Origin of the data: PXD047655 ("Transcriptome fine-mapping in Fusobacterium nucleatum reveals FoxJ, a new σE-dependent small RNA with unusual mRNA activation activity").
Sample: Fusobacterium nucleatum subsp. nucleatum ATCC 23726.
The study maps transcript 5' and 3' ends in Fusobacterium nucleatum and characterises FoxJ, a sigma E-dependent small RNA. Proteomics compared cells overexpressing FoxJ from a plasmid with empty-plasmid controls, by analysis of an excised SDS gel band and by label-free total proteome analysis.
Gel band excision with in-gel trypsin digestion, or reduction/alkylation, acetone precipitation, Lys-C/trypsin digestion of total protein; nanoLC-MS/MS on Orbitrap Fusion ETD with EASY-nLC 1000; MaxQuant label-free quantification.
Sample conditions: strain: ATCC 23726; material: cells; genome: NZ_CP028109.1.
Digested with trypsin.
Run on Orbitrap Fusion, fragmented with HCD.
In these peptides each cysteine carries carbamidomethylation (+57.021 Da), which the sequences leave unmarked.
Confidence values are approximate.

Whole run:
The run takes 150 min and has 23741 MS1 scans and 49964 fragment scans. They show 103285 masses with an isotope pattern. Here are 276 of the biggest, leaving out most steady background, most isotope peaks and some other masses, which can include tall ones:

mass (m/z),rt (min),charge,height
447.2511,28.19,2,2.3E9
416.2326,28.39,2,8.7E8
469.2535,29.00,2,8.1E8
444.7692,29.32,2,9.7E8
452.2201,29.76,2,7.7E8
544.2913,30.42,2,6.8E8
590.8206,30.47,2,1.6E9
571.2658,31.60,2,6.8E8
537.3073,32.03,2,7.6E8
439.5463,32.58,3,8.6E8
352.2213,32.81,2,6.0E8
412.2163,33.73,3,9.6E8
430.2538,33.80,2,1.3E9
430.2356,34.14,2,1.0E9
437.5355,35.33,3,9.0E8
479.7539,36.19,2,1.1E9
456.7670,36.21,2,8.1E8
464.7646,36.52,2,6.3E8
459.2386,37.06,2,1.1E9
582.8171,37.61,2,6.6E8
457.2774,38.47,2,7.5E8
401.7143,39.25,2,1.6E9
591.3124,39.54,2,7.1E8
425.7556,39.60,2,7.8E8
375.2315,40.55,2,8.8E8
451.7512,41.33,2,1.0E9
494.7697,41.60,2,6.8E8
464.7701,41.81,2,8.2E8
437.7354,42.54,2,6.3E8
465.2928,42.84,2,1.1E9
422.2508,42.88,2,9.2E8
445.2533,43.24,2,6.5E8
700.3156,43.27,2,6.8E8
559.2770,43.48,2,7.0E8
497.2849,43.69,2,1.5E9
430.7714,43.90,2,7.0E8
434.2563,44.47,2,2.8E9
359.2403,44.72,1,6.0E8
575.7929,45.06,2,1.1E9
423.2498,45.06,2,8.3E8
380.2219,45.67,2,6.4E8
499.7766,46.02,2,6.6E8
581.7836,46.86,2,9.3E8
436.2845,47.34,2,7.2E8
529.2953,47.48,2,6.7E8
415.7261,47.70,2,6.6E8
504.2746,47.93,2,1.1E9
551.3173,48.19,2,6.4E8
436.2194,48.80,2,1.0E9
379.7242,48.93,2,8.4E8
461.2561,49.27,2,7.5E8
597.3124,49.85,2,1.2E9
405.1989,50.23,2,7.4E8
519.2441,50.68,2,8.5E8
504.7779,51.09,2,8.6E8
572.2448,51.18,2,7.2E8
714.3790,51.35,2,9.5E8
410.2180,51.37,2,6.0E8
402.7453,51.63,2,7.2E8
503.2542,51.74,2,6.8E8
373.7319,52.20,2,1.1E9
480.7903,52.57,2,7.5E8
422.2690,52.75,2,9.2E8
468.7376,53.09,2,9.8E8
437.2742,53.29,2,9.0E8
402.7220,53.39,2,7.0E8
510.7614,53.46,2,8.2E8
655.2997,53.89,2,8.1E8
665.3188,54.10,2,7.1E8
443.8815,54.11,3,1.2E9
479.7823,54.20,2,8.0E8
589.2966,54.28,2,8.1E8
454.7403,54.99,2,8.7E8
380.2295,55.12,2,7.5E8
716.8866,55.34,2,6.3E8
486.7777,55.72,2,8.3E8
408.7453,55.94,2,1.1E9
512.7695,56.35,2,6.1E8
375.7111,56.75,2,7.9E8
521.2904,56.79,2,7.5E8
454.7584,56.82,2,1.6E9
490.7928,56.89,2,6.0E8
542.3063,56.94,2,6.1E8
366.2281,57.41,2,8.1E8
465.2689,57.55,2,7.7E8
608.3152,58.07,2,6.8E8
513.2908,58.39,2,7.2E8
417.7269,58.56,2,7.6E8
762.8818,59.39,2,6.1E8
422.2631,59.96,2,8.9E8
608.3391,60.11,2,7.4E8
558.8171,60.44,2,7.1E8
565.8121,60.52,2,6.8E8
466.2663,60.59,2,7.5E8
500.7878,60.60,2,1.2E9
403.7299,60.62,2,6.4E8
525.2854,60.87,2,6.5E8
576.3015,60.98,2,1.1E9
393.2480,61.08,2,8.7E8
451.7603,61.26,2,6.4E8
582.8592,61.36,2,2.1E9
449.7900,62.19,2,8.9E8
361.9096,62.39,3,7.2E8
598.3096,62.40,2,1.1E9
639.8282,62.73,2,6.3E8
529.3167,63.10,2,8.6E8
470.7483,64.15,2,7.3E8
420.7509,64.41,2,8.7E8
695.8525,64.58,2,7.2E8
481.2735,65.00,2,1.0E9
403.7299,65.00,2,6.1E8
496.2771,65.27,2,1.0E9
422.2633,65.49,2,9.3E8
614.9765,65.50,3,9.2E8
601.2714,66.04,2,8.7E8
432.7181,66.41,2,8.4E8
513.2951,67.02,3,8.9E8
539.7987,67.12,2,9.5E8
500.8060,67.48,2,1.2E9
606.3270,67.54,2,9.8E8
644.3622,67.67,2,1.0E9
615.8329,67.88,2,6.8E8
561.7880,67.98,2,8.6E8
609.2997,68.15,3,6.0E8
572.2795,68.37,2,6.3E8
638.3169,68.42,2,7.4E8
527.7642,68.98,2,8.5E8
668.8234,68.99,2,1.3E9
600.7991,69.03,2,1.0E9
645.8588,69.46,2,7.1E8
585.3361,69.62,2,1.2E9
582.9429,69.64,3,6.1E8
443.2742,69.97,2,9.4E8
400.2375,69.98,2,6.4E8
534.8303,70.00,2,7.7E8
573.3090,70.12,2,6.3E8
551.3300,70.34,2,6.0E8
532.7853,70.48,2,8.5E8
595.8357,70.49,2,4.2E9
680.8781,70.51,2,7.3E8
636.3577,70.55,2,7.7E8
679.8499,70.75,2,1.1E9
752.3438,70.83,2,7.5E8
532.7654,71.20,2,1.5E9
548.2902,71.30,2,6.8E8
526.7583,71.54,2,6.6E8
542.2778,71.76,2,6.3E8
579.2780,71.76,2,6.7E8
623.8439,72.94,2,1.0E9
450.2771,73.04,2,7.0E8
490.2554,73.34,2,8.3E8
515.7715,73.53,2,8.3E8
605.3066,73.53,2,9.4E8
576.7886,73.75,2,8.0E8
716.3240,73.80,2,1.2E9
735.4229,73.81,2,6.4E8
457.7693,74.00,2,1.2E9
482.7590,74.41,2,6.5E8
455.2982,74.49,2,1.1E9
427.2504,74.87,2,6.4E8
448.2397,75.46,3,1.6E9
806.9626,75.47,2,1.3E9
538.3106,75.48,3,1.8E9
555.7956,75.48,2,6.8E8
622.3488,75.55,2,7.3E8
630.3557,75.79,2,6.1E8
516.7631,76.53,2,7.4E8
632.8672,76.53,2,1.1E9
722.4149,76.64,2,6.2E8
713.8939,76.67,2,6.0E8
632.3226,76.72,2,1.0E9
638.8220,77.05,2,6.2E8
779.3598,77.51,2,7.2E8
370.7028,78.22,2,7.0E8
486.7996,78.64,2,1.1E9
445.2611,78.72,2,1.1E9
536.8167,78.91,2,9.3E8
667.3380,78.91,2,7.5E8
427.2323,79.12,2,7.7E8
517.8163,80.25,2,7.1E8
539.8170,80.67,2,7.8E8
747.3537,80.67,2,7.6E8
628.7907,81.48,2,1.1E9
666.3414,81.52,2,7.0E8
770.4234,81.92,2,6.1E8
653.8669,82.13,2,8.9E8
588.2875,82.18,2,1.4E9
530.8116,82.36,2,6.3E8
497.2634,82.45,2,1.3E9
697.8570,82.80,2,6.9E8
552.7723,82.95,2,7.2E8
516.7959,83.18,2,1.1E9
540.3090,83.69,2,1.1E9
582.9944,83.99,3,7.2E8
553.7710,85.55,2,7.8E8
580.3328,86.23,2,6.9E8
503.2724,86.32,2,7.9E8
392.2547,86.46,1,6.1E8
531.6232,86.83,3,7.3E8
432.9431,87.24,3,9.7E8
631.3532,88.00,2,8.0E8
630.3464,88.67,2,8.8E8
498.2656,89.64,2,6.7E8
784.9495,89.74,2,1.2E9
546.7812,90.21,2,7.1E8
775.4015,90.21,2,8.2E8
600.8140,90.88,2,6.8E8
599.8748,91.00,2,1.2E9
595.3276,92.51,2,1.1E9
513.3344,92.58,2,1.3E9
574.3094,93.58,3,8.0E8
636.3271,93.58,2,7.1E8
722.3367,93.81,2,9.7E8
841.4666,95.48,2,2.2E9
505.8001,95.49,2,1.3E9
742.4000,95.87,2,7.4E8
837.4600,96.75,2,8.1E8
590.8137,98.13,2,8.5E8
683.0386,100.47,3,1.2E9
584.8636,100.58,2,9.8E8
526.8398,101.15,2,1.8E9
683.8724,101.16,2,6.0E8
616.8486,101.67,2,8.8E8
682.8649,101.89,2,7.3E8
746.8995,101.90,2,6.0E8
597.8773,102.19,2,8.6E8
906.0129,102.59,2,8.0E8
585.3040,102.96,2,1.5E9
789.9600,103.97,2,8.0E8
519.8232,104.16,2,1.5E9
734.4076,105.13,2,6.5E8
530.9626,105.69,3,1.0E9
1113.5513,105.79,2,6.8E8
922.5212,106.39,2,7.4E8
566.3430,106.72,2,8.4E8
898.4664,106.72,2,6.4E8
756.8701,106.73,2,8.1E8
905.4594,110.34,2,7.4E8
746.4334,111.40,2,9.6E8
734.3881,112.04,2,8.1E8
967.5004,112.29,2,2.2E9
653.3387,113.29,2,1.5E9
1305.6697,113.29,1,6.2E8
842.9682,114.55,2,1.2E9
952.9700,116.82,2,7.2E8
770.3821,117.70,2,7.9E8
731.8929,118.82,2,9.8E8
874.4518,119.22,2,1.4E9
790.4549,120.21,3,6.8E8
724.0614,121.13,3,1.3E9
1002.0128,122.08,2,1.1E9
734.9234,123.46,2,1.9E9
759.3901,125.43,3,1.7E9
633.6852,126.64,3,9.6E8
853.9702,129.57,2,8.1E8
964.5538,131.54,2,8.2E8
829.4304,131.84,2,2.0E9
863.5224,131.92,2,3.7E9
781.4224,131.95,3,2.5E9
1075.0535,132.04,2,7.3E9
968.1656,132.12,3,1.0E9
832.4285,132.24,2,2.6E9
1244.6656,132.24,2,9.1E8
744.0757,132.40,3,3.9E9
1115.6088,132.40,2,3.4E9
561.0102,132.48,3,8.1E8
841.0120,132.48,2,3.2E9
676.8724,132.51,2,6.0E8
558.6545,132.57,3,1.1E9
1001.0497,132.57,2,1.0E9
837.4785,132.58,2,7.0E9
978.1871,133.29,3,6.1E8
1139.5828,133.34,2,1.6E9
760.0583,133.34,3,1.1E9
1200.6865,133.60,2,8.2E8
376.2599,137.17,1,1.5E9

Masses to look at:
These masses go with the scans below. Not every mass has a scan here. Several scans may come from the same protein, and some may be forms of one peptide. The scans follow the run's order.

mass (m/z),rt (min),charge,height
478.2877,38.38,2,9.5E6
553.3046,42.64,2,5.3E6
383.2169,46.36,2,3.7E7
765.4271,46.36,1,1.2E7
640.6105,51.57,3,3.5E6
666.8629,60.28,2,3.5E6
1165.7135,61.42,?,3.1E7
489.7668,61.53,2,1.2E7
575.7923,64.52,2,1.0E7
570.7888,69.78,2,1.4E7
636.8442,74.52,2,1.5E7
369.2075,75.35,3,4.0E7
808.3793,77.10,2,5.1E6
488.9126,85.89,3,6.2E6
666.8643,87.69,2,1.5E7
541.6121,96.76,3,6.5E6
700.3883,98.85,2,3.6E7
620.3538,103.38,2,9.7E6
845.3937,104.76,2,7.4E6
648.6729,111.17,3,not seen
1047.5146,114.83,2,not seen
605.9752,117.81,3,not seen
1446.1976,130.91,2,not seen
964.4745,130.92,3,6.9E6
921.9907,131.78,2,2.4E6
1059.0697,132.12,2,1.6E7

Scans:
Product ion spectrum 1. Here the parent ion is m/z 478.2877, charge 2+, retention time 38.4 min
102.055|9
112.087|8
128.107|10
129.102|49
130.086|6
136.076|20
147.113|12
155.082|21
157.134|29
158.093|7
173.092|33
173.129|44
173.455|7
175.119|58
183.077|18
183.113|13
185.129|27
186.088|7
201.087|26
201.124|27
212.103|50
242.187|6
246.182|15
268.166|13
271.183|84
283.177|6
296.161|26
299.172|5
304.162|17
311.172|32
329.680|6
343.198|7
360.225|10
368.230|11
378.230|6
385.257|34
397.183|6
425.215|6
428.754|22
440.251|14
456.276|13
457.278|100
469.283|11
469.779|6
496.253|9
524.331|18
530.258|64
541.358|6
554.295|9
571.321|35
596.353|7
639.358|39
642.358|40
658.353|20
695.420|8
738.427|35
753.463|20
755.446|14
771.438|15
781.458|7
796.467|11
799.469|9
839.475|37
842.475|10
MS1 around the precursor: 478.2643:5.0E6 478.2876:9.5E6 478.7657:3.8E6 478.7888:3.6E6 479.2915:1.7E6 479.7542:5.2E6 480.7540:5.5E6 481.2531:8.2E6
Peak annotations: 175.119: y1+ | 385.257: y3+ | 541.358: y4+ | 271.183: y4++ | 378.230: y6++ | 428.754: y7++ | 201.124: b2+ | 571.321: b5+ | 781.458: b7+ | 158.093: y1-NH3+ | 368.230: y3-NH3+ | 524.331: y4-NH3+ | 639.358: y5-NH3+ | 738.427: y6-NH3+ | 839.475: y7-NH3+ | 183.113: b2-H2O+ | 554.295: b5-NH3+ | 173.129: a2+ | 753.463: a7+ | 469.283: prec-H2O++ | 469.779: prec-NH3++ | 112.087: imm R-NH3
Peptide call: VTVDRPLR
How sure: 99%
Likely co-fragmented peptide: IALKPEER, charge 2, m/z 478.28; its peaks: 185.129: b2+ | 304.162: y2+ | 530.258: y4+ | 658.353: y5+ | 771.438: y6+ | 842.475: y7+

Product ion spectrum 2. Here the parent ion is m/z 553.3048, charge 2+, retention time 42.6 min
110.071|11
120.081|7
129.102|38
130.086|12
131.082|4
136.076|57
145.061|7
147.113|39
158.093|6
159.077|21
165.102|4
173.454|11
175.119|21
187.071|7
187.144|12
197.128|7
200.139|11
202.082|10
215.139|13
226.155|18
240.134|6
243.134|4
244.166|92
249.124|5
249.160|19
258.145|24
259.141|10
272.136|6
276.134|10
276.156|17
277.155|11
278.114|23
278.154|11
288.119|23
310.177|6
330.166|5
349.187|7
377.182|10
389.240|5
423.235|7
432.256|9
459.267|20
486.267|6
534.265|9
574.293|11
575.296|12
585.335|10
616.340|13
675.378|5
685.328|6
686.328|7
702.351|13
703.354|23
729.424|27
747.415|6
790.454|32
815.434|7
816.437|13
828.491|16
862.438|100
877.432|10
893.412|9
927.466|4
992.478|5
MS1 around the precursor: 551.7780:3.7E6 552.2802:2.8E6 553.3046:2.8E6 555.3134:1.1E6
Peak annotations: 147.113: y1+ | 244.166: y2+ | 616.340: y5+ | 729.424: y6+ | 828.491: y7+ | 278.114: b3+ | 377.182: b4+ | 747.415: b7+ | 862.438: b8+ | 129.102: y1-H2O+ | 130.086: y1-NH3+ | 226.155: y2-H2O+ | 349.187: a4+ | 486.267: int. LTRD | 136.076: imm Y
Peptide call: GGYVLTRDPK
How sure: 99%
Likely co-fragmented peptide: TGEIQDGINR, charge 2, m/z 551.78; its peaks: 159.077: b2+ | 175.119: y1+ | 288.119: b3+ | 459.267: y4+ | 574.293: y5+ | 702.351: y6+ | 815.434: y7+

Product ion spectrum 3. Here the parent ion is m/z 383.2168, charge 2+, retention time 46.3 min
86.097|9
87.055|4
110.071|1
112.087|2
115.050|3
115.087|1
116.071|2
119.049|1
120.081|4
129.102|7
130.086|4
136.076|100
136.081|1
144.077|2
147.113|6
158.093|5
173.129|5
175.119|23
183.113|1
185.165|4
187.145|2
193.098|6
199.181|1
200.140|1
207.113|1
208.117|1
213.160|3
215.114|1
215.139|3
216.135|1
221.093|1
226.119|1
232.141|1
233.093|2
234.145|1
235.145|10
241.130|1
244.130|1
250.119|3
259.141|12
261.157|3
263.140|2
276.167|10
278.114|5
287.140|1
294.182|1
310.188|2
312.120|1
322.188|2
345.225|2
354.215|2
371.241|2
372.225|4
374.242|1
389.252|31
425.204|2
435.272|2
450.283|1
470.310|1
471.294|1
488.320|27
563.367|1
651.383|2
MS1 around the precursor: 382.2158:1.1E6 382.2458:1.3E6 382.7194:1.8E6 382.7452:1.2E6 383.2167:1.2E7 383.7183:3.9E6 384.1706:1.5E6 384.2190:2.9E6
Against scan 2, the neutral mass is about 340.18 Da lighter. Recurring here: that scan's b3+. Moved by the same mass: scan 2's y5+ to 276.167 (y2+ here), y6+ to 389.252 (y3+ here), y7+ to 488.320 (y4+ here).
Peak annotations: 175.119: y1+ | 276.167: y2+ | 389.252: y3+ | 488.320: y4+ | 651.383: y5+ | 115.050: b2+ | 278.114: b3+ | 158.093: y1-NH3+ | 259.141: y2-NH3+ | 371.241: y3-H2O+ | 372.225: y3-NH3+ | 470.310: y4-H2O+ | 471.294: y4-NH3+ | 87.055: a2+ | 250.119: a3+ | 185.165: int. VL-CO | 187.145: int. LT-CO | 193.098: int. GY-CO | 213.160: int. VL | 215.139: int. LT | 221.093: int. GY | 235.145: int. YV-CO | 263.140: int. YV | 86.097: imm L/I | 112.087: imm R-NH3 | 136.076: imm Y
Peptide call: GGYVLTR
How sure: 98%

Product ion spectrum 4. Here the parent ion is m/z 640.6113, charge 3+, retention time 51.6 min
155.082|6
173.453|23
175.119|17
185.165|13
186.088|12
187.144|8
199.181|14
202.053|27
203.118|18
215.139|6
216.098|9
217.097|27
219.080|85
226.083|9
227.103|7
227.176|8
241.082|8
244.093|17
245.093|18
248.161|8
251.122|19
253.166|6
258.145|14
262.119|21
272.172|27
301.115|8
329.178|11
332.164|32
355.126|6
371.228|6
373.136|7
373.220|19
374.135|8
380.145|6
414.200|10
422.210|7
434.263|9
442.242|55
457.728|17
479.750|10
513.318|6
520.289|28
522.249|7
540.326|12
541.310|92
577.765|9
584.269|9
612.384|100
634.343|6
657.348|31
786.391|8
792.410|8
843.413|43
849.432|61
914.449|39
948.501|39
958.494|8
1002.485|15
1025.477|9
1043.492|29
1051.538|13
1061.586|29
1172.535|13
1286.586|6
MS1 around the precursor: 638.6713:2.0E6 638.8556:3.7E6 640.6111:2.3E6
Peak annotations: 175.119: y1+ | 272.172: y2+ | 373.220: y3+ | 520.289: y4+ | 657.348: y5+ | 329.178: y5++ | 786.391: y6+ | 843.413: y7+ | 422.210: y7++ | 914.449: y8+ | 457.728: y8++ | 1043.492: y9+ | 522.249: y9++ | 1172.535: y10+ | 1286.586: y11+ | 262.119: b2+ | 1025.477: y9-H2O+ | 577.765: y10-H2O++ | 245.093: b2-NH3+ | 374.135: b3-NH3+ | 355.126: int. NEE-H2O | 373.136: int. NEE
Peptide call: FNEENNEEAGEHFTPR
How sure: 99%

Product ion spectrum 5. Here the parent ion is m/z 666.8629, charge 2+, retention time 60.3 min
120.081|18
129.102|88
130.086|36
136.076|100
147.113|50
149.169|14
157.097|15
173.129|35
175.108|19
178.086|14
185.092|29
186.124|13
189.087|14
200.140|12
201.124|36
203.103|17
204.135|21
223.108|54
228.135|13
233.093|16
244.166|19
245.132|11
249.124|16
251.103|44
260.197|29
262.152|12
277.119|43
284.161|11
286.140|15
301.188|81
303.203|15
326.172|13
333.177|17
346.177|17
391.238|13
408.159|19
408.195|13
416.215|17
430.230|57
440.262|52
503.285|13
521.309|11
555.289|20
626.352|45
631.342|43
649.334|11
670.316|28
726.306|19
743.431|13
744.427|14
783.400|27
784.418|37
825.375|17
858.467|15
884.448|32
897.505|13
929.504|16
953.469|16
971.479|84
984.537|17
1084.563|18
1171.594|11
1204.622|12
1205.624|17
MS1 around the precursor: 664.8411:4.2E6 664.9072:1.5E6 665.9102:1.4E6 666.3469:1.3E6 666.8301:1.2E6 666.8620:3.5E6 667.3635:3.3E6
Peak annotations: 147.113: y1+ | 244.166: y2+ | 301.188: y3+ | 416.215: y4+ | 626.352: y6+ | 784.418: y8+ | 897.505: y9+ | 984.537: y10+ | 1204.622: y12+ | 186.124: b2+ | 129.102: y1-H2O+ | 130.086: y1-NH3+ | 284.161: y3-NH3+ | 286.140: int. LDG | 326.172: int. PLD | 136.076: imm Y | 1205.624: y12+ isotope
Peptide call: KGYSIGTPLDGPK
How sure: 99%
Likely co-fragmented peptide: TTTTANIGAGLADK, charge 2, m/z 667.35; its peaks: 203.103: b2+ | 333.177: y3+ | 503.285: y5+ | 631.342: y7+ | 744.427: y8+ | 858.467: y9+ | 929.504: y10+

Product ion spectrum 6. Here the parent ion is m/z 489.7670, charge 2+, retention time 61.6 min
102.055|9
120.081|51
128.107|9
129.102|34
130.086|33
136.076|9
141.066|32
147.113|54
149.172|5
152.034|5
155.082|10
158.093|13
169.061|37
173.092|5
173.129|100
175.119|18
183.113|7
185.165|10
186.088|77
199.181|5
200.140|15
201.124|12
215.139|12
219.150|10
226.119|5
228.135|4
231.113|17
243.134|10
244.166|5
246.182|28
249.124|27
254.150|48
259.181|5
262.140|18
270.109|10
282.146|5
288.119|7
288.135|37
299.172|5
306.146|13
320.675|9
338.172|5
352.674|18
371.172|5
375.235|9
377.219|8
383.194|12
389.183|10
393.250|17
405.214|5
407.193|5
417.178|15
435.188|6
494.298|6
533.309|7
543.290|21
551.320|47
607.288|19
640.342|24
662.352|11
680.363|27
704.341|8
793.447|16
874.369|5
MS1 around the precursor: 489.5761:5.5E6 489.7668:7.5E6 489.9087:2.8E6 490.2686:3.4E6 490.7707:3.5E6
Peak annotations: 147.113: y1+ | 246.182: y2+ | 393.250: y3+ | 494.298: y4+ | 551.320: y5+ | 680.363: y6+ | 793.447: y7+ | 186.088: b2+ | 299.172: b3+ | 129.102: y1-H2O+ | 130.086: y1-NH3+ | 533.309: y5-H2O+ | 662.352: y6-H2O+ | 169.061: b2-NH3+ | 282.146: b3-NH3+ | 158.093: a2+ | 270.109: int. EGT-H2O | 288.119: int. EGT | 288.135: int. GTF-H2O | 306.146: int. GTF | 405.214: int. GTFV | 435.188: int. EGTF | 102.055: imm E | 120.081: imm F
Peptide call: ANLEGTFVK
How sure: 99%

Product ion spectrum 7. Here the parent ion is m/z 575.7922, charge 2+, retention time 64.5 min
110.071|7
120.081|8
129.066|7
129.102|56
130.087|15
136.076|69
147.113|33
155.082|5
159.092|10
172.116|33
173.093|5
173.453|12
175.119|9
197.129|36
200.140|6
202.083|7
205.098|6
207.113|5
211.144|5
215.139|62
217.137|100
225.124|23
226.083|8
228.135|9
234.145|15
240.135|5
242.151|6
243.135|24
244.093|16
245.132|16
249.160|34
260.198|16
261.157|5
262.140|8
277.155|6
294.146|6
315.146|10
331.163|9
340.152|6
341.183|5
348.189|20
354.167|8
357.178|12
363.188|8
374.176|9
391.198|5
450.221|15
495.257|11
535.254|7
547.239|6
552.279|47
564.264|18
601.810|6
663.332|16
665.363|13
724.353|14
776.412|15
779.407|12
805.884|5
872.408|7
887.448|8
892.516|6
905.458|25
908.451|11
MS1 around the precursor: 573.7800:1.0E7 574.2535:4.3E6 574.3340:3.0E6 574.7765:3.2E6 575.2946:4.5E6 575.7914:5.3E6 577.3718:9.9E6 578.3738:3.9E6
Peak annotations: 147.113: y1+ | 234.145: y2+ | 348.189: y3+ | 495.257: y4+ | 552.279: y5+ | 665.363: y6+ | 779.407: y7+ | 908.451: y8+ | 243.135: b2+ | 129.102: y1-H2O+ | 130.087: y1-NH3+ | 331.163: y3-NH3+ | 535.254: y5-NH3+ | 225.124: b2-H2O+ | 354.167: b3-H2O+ | 215.139: a2+ | 357.178: int. LEN | 120.081: imm F
Peptide call: ELENIGFNSK
How sure: 99%

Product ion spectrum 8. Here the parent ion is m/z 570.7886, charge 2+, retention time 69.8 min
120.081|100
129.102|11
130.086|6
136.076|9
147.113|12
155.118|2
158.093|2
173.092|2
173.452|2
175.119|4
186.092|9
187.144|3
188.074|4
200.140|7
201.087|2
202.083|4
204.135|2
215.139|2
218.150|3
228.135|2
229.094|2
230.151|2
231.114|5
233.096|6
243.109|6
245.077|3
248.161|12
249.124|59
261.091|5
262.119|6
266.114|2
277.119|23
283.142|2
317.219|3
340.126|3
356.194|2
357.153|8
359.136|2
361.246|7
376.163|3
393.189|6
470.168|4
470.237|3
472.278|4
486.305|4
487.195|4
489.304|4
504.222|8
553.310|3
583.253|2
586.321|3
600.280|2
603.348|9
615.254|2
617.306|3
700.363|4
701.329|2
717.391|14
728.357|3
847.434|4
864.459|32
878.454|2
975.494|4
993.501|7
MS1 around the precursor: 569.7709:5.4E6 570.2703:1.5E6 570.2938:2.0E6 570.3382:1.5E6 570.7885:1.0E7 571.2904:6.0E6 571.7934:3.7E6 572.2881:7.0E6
Peak annotations: 147.113: y1+ | 248.161: y2+ | 361.246: y3+ | 489.304: y4+ | 603.348: y5+ | 717.391: y6+ | 864.459: y7+ | 993.501: y8+ | 277.119: b2+ | 129.102: y1-H2O+ | 130.086: y1-NH3+ | 230.151: y2-H2O+ | 472.278: y4-NH3+ | 586.321: y5-NH3+ | 700.363: y6-NH3+ | 847.434: y7-NH3+ | 975.494: y8-H2O+ | 249.124: a2+ | 187.144: int. LT-CO | 215.139: int. LT | 229.094: int. NN | 243.109: int. NQ | 262.119: int. FN | 356.194: int. NQL | 357.153: int. NNQ | 376.163: int. FNN | 470.237: int. NNQL | 504.222: int. FNNQ | 120.081: imm F
Peptide call: FEFNNQLTK
How sure: 99%

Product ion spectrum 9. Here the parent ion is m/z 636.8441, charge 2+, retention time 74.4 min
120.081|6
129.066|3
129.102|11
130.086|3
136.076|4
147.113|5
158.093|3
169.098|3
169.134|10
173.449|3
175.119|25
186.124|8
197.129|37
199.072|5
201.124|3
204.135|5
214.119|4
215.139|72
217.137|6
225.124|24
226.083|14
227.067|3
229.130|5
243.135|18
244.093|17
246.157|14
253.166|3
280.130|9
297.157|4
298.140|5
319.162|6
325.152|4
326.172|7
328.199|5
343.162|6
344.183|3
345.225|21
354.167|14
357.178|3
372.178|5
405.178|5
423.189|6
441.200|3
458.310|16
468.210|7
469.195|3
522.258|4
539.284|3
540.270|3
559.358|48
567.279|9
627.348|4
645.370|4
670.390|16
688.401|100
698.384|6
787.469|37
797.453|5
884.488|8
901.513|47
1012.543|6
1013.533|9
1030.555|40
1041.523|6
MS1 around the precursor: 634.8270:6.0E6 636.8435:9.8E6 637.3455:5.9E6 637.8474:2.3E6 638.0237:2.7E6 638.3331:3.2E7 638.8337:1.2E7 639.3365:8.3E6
Peak annotations: 175.119: y1+ | 246.157: y2+ | 345.225: y3+ | 458.310: y4+ | 559.358: y5+ | 688.401: y6+ | 787.469: y7+ | 901.513: y8+ | 1030.555: y9+ | 243.135: b2+ | 372.178: b3+ | 158.093: y1-NH3+ | 229.130: y2-NH3+ | 328.199: y3-NH3+ | 670.390: y6-H2O+ | 884.488: y8-NH3+ | 1012.543: y9-H2O+ | 1013.533: y9-NH3+ | 225.124: b2-H2O+ | 354.167: b3-H2O+ | 468.210: b4-H2O+ | 469.195: b4-NH3+ | 567.279: b5-H2O+ | 215.139: a2+ | 344.183: a3+ | 186.124: int. NV-CO | 214.119: int. NV | 226.083: int. EN-H2O | 244.093: int. EN | 325.152: int. ENV-H2O | 343.162: int. ENV | 357.178: int. LEN
Peptide call: ELENVETIVAR
How sure: 99%

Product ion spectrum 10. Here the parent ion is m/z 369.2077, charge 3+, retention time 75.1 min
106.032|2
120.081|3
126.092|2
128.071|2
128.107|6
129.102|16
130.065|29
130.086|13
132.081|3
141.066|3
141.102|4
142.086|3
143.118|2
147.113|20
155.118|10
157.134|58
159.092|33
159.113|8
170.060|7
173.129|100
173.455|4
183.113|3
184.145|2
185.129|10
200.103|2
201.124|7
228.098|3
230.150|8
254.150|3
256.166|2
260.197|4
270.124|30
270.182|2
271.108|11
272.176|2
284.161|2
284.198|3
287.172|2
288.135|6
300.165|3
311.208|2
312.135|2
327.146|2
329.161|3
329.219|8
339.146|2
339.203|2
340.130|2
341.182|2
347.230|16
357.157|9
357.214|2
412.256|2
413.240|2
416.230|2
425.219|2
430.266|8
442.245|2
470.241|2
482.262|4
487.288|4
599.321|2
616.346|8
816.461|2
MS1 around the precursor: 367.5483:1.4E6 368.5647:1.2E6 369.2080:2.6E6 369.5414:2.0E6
Peak annotations: 147.113: y1+ | 616.346: y5+ | 129.102: y1-H2O+ | 130.086: y1-NH3+ | 341.182: y3-H2O+ | 599.321: y5-NH3+ | 300.165: y5-NH3++
Peptide call: GGYVLTRDPK
How sure: 60%
Close rivals: anything else [40%]

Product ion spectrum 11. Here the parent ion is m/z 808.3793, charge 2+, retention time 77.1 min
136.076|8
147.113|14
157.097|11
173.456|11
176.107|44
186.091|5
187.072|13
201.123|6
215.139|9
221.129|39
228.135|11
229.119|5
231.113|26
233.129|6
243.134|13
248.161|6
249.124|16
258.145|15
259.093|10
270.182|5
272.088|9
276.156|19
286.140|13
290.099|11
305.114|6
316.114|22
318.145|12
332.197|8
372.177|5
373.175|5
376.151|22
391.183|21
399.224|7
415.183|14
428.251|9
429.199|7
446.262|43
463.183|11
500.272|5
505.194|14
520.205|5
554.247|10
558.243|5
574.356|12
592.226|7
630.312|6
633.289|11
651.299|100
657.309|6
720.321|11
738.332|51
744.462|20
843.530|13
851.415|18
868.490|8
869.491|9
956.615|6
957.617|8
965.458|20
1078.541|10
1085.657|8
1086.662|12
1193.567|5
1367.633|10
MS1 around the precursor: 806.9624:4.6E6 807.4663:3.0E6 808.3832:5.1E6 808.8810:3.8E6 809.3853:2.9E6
Peak annotations: 147.113: y1+ | 276.156: y2+ | 391.183: y3+ | 554.247: y4+ | 738.332: y6+ | 851.415: y7+ | 1078.541: y9+ | 1193.567: y10+ | 1367.633: y12+ | 249.124: b2+ | 651.299: b6+ | 965.458: b9+ | 258.145: y2-H2O+ | 373.175: y3-H2O+ | 720.321: y6-H2O+ | 231.113: b2-H2O+ | 318.145: b3-H2O+ | 520.205: b5-H2O+ | 633.289: b6-H2O+ | 221.129: a2+ | 201.123: int. LS | 228.135: int. LN | 229.119: int. DL | 272.088: int. SSD-H2O | 290.099: int. SSD | 376.151: int. PYD | 428.251: int. LNLS | 463.183: int. SPYD | 505.194: int. PYDE | 136.076: imm Y
Peptide call: FTSSDLNLSPYDEK
How sure: 99%
Likely co-fragmented peptide: VGEEIEIVGIKPTTK, charge 2, m/z 806.96; its peaks: 157.097: b2+ | 248.161: y2+ | 286.140: b3+ | 415.183: b4+ | 446.262: y4+ | 574.356: y5+ | 657.309: b6+ | 744.462: y7+ | 843.530: y8+ | 956.615: y9+ | 1085.657: y10+

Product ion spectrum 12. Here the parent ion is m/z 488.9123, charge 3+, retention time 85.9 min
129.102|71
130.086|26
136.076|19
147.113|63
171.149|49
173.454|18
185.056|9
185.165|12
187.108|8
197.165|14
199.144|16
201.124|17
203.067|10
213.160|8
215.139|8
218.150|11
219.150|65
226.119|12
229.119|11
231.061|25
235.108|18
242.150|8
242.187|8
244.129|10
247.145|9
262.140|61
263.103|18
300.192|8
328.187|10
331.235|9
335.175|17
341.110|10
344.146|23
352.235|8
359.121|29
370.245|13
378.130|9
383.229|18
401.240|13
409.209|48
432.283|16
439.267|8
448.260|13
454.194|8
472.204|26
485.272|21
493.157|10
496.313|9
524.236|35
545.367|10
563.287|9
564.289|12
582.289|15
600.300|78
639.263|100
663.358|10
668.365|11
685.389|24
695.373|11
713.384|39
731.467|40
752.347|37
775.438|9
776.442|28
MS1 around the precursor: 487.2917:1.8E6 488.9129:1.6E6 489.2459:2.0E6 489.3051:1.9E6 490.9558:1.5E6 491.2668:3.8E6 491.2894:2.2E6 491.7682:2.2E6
Peak annotations: 147.113: y1+ | 262.140: y2+ | 409.209: y3+ | 524.236: y4+ | 639.263: y5+ | 752.347: y6+ | 242.187: b2+ | 370.245: b3+ | 485.272: b4+ | 600.300: b5+ | 713.384: b6+ | 129.102: y1-H2O+ | 130.086: y1-NH3+ | 244.129: y2-H2O+ | 352.235: b3-H2O+ | 582.289: b5-H2O+ | 695.373: b6-H2O+ | 685.389: a6+ | 201.124: int. DL-CO | 203.067: int. DD-CO | 229.119: int. DL | 231.061: int. DD | 235.108: int. DF-CO | 242.150: int. IQ | 263.103: int. DF | 344.146: int. DDL | 359.121: int. QDD | 378.130: int. DDF | 472.204: int. IQDD | 493.157: int. DDFD
Peptide call: KIQDDLLDDFDK
How sure: 99%
Likely co-fragmented peptide: FVSVITLAK, charge 2, m/z 489.31; its peaks: 218.150: y2+ | 247.145: b2+ | 331.235: y3+ | 432.283: y4+ | 545.367: y5+ | 731.467: y7+

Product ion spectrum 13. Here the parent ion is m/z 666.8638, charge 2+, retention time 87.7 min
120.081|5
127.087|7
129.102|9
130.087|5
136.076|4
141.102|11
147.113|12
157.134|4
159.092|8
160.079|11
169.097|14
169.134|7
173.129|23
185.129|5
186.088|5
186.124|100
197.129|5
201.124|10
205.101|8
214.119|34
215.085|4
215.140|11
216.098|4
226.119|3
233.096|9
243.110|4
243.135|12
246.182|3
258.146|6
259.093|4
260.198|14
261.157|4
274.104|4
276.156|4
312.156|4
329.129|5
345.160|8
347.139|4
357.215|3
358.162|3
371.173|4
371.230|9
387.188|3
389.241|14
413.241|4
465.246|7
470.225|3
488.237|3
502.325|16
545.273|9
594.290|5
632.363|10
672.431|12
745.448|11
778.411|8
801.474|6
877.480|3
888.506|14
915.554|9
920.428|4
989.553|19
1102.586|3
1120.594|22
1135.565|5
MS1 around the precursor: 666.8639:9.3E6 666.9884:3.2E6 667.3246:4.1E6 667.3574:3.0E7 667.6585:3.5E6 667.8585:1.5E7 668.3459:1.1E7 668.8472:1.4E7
Peak annotations: 147.113: y1+ | 276.156: y2+ | 389.241: y3+ | 632.363: y6+ | 745.448: y7+ | 915.554: y9+ | 233.096: b2+ | 347.139: b3+ | 129.102: y1-H2O+ | 130.087: y1-NH3+ | 258.146: y2-H2O+ | 371.230: y3-H2O+ | 215.085: b2-H2O+ | 329.129: b3-H2O+ | 205.101: a2+
Peptide call: MTNAGILGSVIEK
How sure: 99%
Likely co-fragmented peptide: NVMTSEGILELK, charge 2, m/z 667.36; its peaks: 214.119: b2+ | 260.198: y2+ | 345.160: b3+ | 502.325: y4+ | 672.431: y6+ | 801.474: y7+ | 888.506: y8+ | 989.553: y9+ | 1120.594: y10+

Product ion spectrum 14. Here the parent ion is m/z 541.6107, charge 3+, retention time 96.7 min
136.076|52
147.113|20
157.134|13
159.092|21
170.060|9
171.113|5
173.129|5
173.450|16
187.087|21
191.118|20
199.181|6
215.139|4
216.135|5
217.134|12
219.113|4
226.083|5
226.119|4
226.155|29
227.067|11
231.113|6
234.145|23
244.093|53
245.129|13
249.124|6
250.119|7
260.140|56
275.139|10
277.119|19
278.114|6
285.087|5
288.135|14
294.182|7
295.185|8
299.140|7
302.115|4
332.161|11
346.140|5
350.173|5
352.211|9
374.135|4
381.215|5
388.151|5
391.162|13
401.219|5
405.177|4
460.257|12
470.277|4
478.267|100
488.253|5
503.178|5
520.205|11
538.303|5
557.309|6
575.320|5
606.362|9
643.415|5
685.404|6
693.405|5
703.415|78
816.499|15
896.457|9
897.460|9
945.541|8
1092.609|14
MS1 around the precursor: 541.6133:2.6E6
Peak annotations: 147.113: y1+ | 234.145: y2+ | 381.215: y3+ | 478.267: y4+ | 606.362: y5+ | 703.415: y6+ | 352.211: y6++ | 816.499: y7+ | 945.541: y8+ | 1092.609: y9+ | 288.135: b2+ | 216.135: y2-H2O+ | 460.257: y4-H2O+ | 685.404: y6-H2O+ | 260.140: a2+ | 217.134: int. PF-CO | 226.155: int. PK | 244.093: int. DQ | 245.129: int. PF | 249.124: int. FE-CO | 277.119: int. FE | 302.115: int. WD | 332.161: int. PFS | 391.162: int. DQF | 405.177: int. QFE | 470.277: int. PKPF | 520.205: int. DQFE | 557.309: int. PKPFS | 159.092: imm W
Peptide call: TWDQFEIPKPFSK
How sure: 99%

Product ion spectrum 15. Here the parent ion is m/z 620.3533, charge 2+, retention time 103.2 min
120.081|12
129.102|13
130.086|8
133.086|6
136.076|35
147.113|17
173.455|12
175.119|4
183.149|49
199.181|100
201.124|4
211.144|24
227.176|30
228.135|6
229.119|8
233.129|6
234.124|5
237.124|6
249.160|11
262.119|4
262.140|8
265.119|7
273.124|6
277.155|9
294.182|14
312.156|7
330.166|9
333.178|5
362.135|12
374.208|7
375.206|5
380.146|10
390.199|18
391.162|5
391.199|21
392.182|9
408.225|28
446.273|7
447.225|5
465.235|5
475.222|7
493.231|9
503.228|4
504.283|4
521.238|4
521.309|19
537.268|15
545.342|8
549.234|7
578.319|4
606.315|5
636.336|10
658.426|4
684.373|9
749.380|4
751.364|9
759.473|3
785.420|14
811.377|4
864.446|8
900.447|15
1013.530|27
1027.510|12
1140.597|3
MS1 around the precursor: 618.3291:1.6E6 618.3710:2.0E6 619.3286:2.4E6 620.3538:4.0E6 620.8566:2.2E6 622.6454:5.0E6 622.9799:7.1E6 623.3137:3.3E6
Peak annotations: 147.113: y1+ | 294.182: y2+ | 408.225: y3+ | 521.309: y4+ | 684.373: y5+ | 785.420: y6+ | 900.447: y7+ | 1013.530: y8+ | 227.176: b2+ | 129.102: y1-H2O+ | 130.086: y1-NH3+ | 277.155: y2-NH3+ | 391.199: y3-NH3+ | 504.283: y4-NH3+ | 199.181: a2+ | 201.124: int. LD-CO | 228.135: int. LN | 229.119: int. LD | 234.124: int. NF-CO | 237.124: int. TY-CO | 262.119: int. NF | 265.119: int. TY | 312.156: int. LDT-H2O | 330.166: int. LDT | 362.135: int. DTY-H2O | 375.206: int. LNF | 380.146: int. DTY | 493.231: int. LDTY | 120.081: imm F | 136.076: imm Y
Peptide call: IILDTYLNFK
How sure: 99%

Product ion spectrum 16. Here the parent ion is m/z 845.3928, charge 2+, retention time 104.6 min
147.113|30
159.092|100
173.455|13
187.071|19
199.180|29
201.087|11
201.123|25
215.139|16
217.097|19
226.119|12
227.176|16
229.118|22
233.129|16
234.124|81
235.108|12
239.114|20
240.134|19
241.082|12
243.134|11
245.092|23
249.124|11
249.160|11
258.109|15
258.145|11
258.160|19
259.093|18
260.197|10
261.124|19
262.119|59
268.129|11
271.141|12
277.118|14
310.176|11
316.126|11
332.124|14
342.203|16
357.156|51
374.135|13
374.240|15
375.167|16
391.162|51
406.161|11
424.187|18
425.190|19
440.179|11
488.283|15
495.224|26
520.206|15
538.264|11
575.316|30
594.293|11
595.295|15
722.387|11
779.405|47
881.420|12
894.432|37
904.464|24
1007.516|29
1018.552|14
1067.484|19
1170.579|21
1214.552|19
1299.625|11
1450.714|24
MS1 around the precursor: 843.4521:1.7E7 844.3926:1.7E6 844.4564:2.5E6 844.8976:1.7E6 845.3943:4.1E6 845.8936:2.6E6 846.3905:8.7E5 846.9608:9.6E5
Peak annotations: 147.113: y1+ | 260.197: y2+ | 374.240: y3+ | 488.283: y4+ | 575.316: y5+ | 722.387: y6+ | 779.405: y7+ | 894.432: y8+ | 1007.516: y9+ | 1170.579: y10+ | 1299.625: y11+ | 262.119: b2+ | 391.162: b3+ | 520.206: b4+ | 245.092: b2-NH3+ | 374.135: b3-NH3+ | 234.124: a2+ | 316.126: int. SNN | 406.161: int. FEE
Peptide call: NFEEYLDGFSNNIK
How sure: 99%

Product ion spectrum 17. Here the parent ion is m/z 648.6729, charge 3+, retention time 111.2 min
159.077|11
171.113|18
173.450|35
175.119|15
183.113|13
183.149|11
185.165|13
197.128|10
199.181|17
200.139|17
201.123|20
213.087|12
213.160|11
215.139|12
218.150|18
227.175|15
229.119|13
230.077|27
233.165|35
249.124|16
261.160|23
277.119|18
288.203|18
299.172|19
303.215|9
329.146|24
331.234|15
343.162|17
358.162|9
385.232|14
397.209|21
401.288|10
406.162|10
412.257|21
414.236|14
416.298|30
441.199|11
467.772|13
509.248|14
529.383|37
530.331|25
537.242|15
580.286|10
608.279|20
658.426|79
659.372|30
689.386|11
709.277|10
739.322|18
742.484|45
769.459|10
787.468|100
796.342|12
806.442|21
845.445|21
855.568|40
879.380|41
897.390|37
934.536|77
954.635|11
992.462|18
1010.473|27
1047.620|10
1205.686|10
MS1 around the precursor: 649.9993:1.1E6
Peak annotations: 303.215: y2+ | 416.298: y3+ | 529.383: y4+ | 658.426: y5+ | 787.468: y6+ | 934.536: y7+ | 467.772: y7++ | 1047.620: y8+ | 1205.686: y10+ | 171.113: b2+ | 537.242: b5+ | 608.279: b6+ | 739.322: b7+ | 796.342: b8+ | 897.390: b9+ | 1010.473: b10+ | 200.139: y3-NH3++ | 769.459: y6-H2O+ | 385.232: y6-H2O++ | 879.380: b9-H2O+ | 992.462: b10-H2O+ | 509.248: a5+ | 580.286: a6+ | 159.077: int. GT | 197.128: int. TL-H2O | 199.181: int. II-CO | 201.123: int. LD-CO | 215.139: int. TL | 227.175: int. II | 229.119: int. LD | 230.077: int. DN | 233.165: int. LF-CO | 249.124: int. FE-CO | 261.160: int. LF | 277.119: int. FE | 343.162: int. LDN | 406.162: int. FEE
Peptide call: GLDNHAMGTLFEEIIRK
How sure: 99%

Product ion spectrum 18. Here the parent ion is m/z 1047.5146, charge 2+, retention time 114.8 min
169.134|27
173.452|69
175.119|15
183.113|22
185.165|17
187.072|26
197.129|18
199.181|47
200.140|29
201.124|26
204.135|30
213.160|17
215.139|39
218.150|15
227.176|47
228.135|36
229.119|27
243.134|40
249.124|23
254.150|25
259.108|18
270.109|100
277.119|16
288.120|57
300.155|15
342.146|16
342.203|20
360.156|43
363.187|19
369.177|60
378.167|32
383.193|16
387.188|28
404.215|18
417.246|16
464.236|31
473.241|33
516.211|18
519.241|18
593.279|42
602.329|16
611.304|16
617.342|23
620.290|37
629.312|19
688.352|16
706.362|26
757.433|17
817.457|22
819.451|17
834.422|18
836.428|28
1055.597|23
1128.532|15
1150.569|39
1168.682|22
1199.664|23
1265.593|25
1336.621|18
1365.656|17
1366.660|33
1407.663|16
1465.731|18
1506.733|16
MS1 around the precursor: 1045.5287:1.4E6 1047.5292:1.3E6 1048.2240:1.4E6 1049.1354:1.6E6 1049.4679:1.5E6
Peak annotations: -
Peptide call: unidentified
Several fragments fit a peptide of similar m/z: DATVLEVTDGCLLIETSEK, charge 2, m/z 1047.02; its peaks: 187.072: b2+ | 288.120: b3+ | 363.187: y3+ | 387.188: b4+ | 464.236: y4+ | 593.279: y5+ | 629.312: b6+ | 706.362: y6+ | 819.451: y7+ | 1365.656: y12+

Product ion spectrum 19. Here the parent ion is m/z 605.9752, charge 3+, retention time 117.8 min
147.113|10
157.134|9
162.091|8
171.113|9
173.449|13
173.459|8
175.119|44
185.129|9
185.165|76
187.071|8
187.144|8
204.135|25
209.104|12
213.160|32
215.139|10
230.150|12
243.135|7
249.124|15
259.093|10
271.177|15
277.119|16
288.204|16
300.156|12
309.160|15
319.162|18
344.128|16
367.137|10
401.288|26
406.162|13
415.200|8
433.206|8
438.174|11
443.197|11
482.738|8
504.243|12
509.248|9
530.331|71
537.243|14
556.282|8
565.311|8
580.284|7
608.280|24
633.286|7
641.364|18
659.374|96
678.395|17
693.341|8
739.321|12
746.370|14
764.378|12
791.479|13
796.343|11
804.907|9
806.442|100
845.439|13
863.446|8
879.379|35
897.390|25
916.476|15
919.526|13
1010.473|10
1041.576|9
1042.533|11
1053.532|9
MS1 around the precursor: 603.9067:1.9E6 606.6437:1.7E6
Compared with scan 17, this peptide measures about 128.09 Da lighter. Recurring here: that scan's b2+, b5+, b6+, b7+, b8+, b9+ and b10+. Moved by the same mass: scan 17's y2+ to 175.119 (y1+ here), y3+ to 288.204 (y2+ here), y4+ to 401.288 (y3+ here), y5+ to 530.331 (y4+ here), y6+ to 659.374 (y5+ here).
Peak annotations: 175.119: y1+ | 288.204: y2+ | 401.288: y3+ | 530.331: y4+ | 659.374: y5+ | 806.442: y6+ | 919.526: y7+ | 171.113: b2+ | 537.243: b5+ | 608.280: b6+ | 739.321: b7+ | 796.343: b8+ | 897.390: b9+ | 1010.473: b10+ | 271.177: y2-NH3+ | 641.364: y5-H2O+ | 879.379: b9-H2O+ | 509.248: a5+ | 580.284: a6+ | 187.144: int. TL-CO | 209.104: int. HA | 215.139: int. TL | 243.135: int. EI | 249.124: int. FE-CO | 259.093: int. EE | 277.119: int. FE | 367.137: int. DNH | 406.162: int. FEE | 438.174: int. DNHA
Peptide call: GLDNHAMGTLFEEIIR
How sure: 99%

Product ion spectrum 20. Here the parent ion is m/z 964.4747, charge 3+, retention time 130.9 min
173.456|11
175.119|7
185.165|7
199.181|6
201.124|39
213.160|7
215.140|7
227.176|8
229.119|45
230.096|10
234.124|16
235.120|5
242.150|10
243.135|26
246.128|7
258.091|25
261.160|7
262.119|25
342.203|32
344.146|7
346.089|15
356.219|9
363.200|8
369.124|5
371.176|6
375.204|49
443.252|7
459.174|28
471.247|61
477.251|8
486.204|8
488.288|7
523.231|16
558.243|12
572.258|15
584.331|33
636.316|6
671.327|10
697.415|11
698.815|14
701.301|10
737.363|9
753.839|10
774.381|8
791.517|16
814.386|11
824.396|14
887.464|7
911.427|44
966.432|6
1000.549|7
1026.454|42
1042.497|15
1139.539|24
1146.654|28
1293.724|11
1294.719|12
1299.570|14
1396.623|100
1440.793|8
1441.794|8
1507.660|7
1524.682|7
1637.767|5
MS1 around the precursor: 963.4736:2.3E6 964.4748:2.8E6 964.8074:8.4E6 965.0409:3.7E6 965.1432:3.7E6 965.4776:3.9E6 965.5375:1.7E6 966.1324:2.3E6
Peak annotations: 175.119: y1+ | 363.200: y3+ | 523.231: y4+ | 262.119: y4++ | 636.316: y5+ | 737.363: y6+ | 824.396: y7+ | 911.427: y8+ | 1026.454: y9+ | 1139.539: y10+ | 1299.570: y11+ | 1396.623: y12+ | 698.815: y12++ | 1524.682: y13+ | 1637.767: y14+ | 229.119: b2+ | 342.203: b3+ | 471.247: b4+ | 584.331: b5+ | 697.415: b6+ | 1042.497: b9+ | 1507.660: y13-NH3+ | 753.839: y13-H2O++ | 201.124: a2+ | 443.252: a4+ | 185.165: int. IV-CO | 199.181: int. II-CO | 213.160: int. IV | 215.140: int. TI | 227.176: int. II | 230.096: int. PC-CO | 242.150: int. LQ | 243.135: int. IE | 258.091: int. PC | 344.146: int. IDD | 346.089: int. DDD | 356.219: int. IIE | 371.176: int. PCI | 459.174: int. IDDD | 486.204: int. PCID
Peptide call: DIIEIIDDDIVLQPCIDSSTICSTR
How sure: 99%
Likely co-fragmented peptide: NFLLFFPEEPHLALLK, charge 2, m/z 964.54; its peaks: 375.204: b3+ | 488.288: b4+ | 791.517: y7+ | 1146.654: y10+ | 1293.724: y11+ | 1440.793: y12+

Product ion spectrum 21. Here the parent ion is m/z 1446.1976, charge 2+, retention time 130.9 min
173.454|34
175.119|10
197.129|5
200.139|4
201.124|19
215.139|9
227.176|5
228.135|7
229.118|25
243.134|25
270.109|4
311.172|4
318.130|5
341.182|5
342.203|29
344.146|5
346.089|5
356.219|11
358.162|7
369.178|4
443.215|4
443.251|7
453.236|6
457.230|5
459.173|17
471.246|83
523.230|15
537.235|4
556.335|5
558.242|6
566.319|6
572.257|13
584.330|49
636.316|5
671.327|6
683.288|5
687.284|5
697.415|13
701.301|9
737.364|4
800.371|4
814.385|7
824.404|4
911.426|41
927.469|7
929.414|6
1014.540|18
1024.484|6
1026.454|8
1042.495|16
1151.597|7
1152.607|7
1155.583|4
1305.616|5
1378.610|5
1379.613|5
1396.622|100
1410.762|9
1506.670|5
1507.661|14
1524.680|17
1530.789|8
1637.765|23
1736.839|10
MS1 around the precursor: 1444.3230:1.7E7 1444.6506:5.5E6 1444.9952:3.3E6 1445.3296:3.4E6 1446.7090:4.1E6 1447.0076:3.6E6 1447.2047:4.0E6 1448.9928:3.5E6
The same neutral mass as scan 20, at another charge and at about the same time. Shared peaks include scan 20's y4+, y5+, y6+, y8+, y9+, y12+, y13+ and y14+.
Peak annotations: 175.119: y1+ | 523.230: y4+ | 636.316: y5+ | 737.364: y6+ | 911.426: y8+ | 1026.454: y9+ | 1396.622: y12+ | 1524.680: y13+ | 1637.765: y14+ | 1736.839: y15+ | 229.118: b2+ | 342.203: b3+ | 471.246: b4+ | 584.330: b5+ | 697.415: b6+ | 927.469: b8+ | 1042.495: b9+ | 1155.583: b10+ | 1378.610: y12-H2O+ | 1506.670: y13-H2O+ | 1507.661: y13-NH3+ | 453.236: b4-H2O+ | 566.319: b5-H2O+ | 1024.484: b9-H2O+ | 201.124: a2+ | 443.251: a4+ | 556.335: a5+ | 197.129: int. TI-H2O | 215.139: int. TI | 227.176: int. II | 243.134: int. IE | 344.146: int. IDD | 346.089: int. DDD | 356.219: int. IIE | 443.215: int. DDIV | 457.230: int. IIDD | 459.173: int. IDDD | 1379.613: y12-H2O+ isotope
Peptide call: DIIEIIDDDIVLQPCIDSSTICSTR
How sure: 90%

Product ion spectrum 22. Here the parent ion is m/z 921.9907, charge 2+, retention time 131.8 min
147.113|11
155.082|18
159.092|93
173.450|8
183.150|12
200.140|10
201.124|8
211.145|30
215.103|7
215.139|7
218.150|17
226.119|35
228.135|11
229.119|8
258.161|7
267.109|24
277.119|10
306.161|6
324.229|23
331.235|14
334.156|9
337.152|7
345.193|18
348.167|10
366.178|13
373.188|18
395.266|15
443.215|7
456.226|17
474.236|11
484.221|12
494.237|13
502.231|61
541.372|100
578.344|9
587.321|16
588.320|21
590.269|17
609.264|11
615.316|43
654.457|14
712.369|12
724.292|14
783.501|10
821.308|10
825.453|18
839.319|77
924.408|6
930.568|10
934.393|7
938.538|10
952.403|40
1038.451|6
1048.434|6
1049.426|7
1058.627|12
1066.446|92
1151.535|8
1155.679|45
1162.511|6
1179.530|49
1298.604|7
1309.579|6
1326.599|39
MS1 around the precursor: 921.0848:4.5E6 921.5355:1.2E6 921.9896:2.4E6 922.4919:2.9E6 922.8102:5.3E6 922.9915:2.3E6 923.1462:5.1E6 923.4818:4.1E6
Peak annotations: -
Peptide call: not identified

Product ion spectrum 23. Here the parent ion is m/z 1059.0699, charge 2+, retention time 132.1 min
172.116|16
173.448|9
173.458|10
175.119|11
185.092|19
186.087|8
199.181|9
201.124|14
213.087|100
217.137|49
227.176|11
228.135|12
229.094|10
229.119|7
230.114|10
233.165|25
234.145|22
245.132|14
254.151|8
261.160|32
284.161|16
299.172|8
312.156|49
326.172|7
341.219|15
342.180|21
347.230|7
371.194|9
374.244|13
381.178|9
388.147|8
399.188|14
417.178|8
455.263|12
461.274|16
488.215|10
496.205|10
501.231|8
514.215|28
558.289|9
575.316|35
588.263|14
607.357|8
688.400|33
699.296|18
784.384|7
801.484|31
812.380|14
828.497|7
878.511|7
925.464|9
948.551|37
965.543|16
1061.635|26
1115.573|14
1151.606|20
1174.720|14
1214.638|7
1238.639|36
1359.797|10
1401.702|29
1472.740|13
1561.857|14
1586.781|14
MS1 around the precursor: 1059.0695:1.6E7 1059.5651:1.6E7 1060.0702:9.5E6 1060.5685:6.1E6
Peak annotations: 234.145: y2+ | 347.230: y3+ | 461.274: y4+ | 575.316: y5+ | 688.400: y6+ | 801.484: y7+ | 948.551: y8+ | 1061.635: y9+ | 1174.720: y10+ | 1359.797: y12+ | 1561.857: y14+ | 245.132: b2+ | 558.289: y5-NH3+ | 217.137: a2+ | 299.172: int. GQL | 312.156: int. PDV | 326.172: int. LPD | 341.219: int. LLN | 342.180: int. LNN | 374.244: int. LLF | 388.147: int. SDGQ | 399.188: int. PDVS | 455.263: int. LLNN | 514.215: int. PDVSD
Peptide call: MLPDVSDGQLLFLLNNISK
How sure: 99%

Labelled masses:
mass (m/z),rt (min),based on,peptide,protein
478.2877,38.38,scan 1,VTVDRPLR,hsdM
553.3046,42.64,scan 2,GGYVLTRDPK,"Transcriptional regulator, Rrf2 family (D5RED3)"
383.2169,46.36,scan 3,GGYVLTR,"Transcriptional regulator, Rrf2 family (D5RED3)"
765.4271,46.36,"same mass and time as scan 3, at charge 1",GGYVLTR,"Transcriptional regulator, Rrf2 family (D5RED3)"
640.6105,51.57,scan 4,FNEENNEEAGEHFTPR,hsdM
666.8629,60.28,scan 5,KGYSIGTPLDGPK,DUF374 domain-containing protein (D5REW3)
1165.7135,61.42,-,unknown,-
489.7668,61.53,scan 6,ANLEGTFVK,hsdM
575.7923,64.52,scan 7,ELENIGFNSK,hsdM
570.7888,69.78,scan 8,FEFNNQLTK,hsdM
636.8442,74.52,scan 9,ELENVETIVAR,hsdM
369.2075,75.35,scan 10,GGYVLTRDPK (uncertain),"Transcriptional regulator, Rrf2 family (D5RED3), if the peptide is right"
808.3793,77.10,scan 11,FTSSDLNLSPYDEK,hsdM
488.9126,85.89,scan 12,KIQDDLLDDFDK,"Transcriptional regulator, Rrf2 family (D5RED3)"
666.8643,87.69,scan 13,MTNAGILGSVIEK,hsdM
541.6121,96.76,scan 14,TWDQFEIPKPFSK,DUF374 domain-containing protein (D5REW3)
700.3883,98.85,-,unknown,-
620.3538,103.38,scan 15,IILDTYLNFK,hsdM
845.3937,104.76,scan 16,NFEEYLDGFSNNIK,hsdM
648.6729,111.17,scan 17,GLDNHAMGTLFEEIIRK,hsdM
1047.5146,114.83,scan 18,unknown,-
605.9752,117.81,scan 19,GLDNHAMGTLFEEIIR,hsdM
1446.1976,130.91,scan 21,DIIEIIDDDIVLQPCIDSSTICSTR,"Transcriptional regulator, Rrf2 family (D5RED3)"
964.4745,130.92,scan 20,DIIEIIDDDIVLQPCIDSSTICSTR,"Transcriptional regulator, Rrf2 family (D5RED3)"
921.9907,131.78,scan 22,unknown,-
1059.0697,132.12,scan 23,MLPDVSDGQLLFLLNNISK,hsdM

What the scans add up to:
- Scans 1, 4, 6, 7, 8, 9, 11, 13, 15, 16, 17, 19 and 23: 13 peptides of site-specific DNA-methyltransferase (adenine-specific) (hsdM, D5RDS5). These scans cover residues 107-120, 126-161, 171-203, 355-373, 479-488, 506-513, 529-538, 542-550 and 693-703 of its 725 residues.
- Scans 2, 3, 12, 20 and 21: 4 peptides of Transcriptional regulator, Rrf2 family (HMPREF0397_1568, D5RED3). These scans cover residues 63-72, 78-102 and 114-125 of its 140 residues. Scan 10 may belong here too.
- Scans 5 and 14: 2 peptides of DUF374 domain-containing protein (HMPREF0397_1748, D5REW3). These scans cover residues 109-121 and 158-170 of its 207 residues.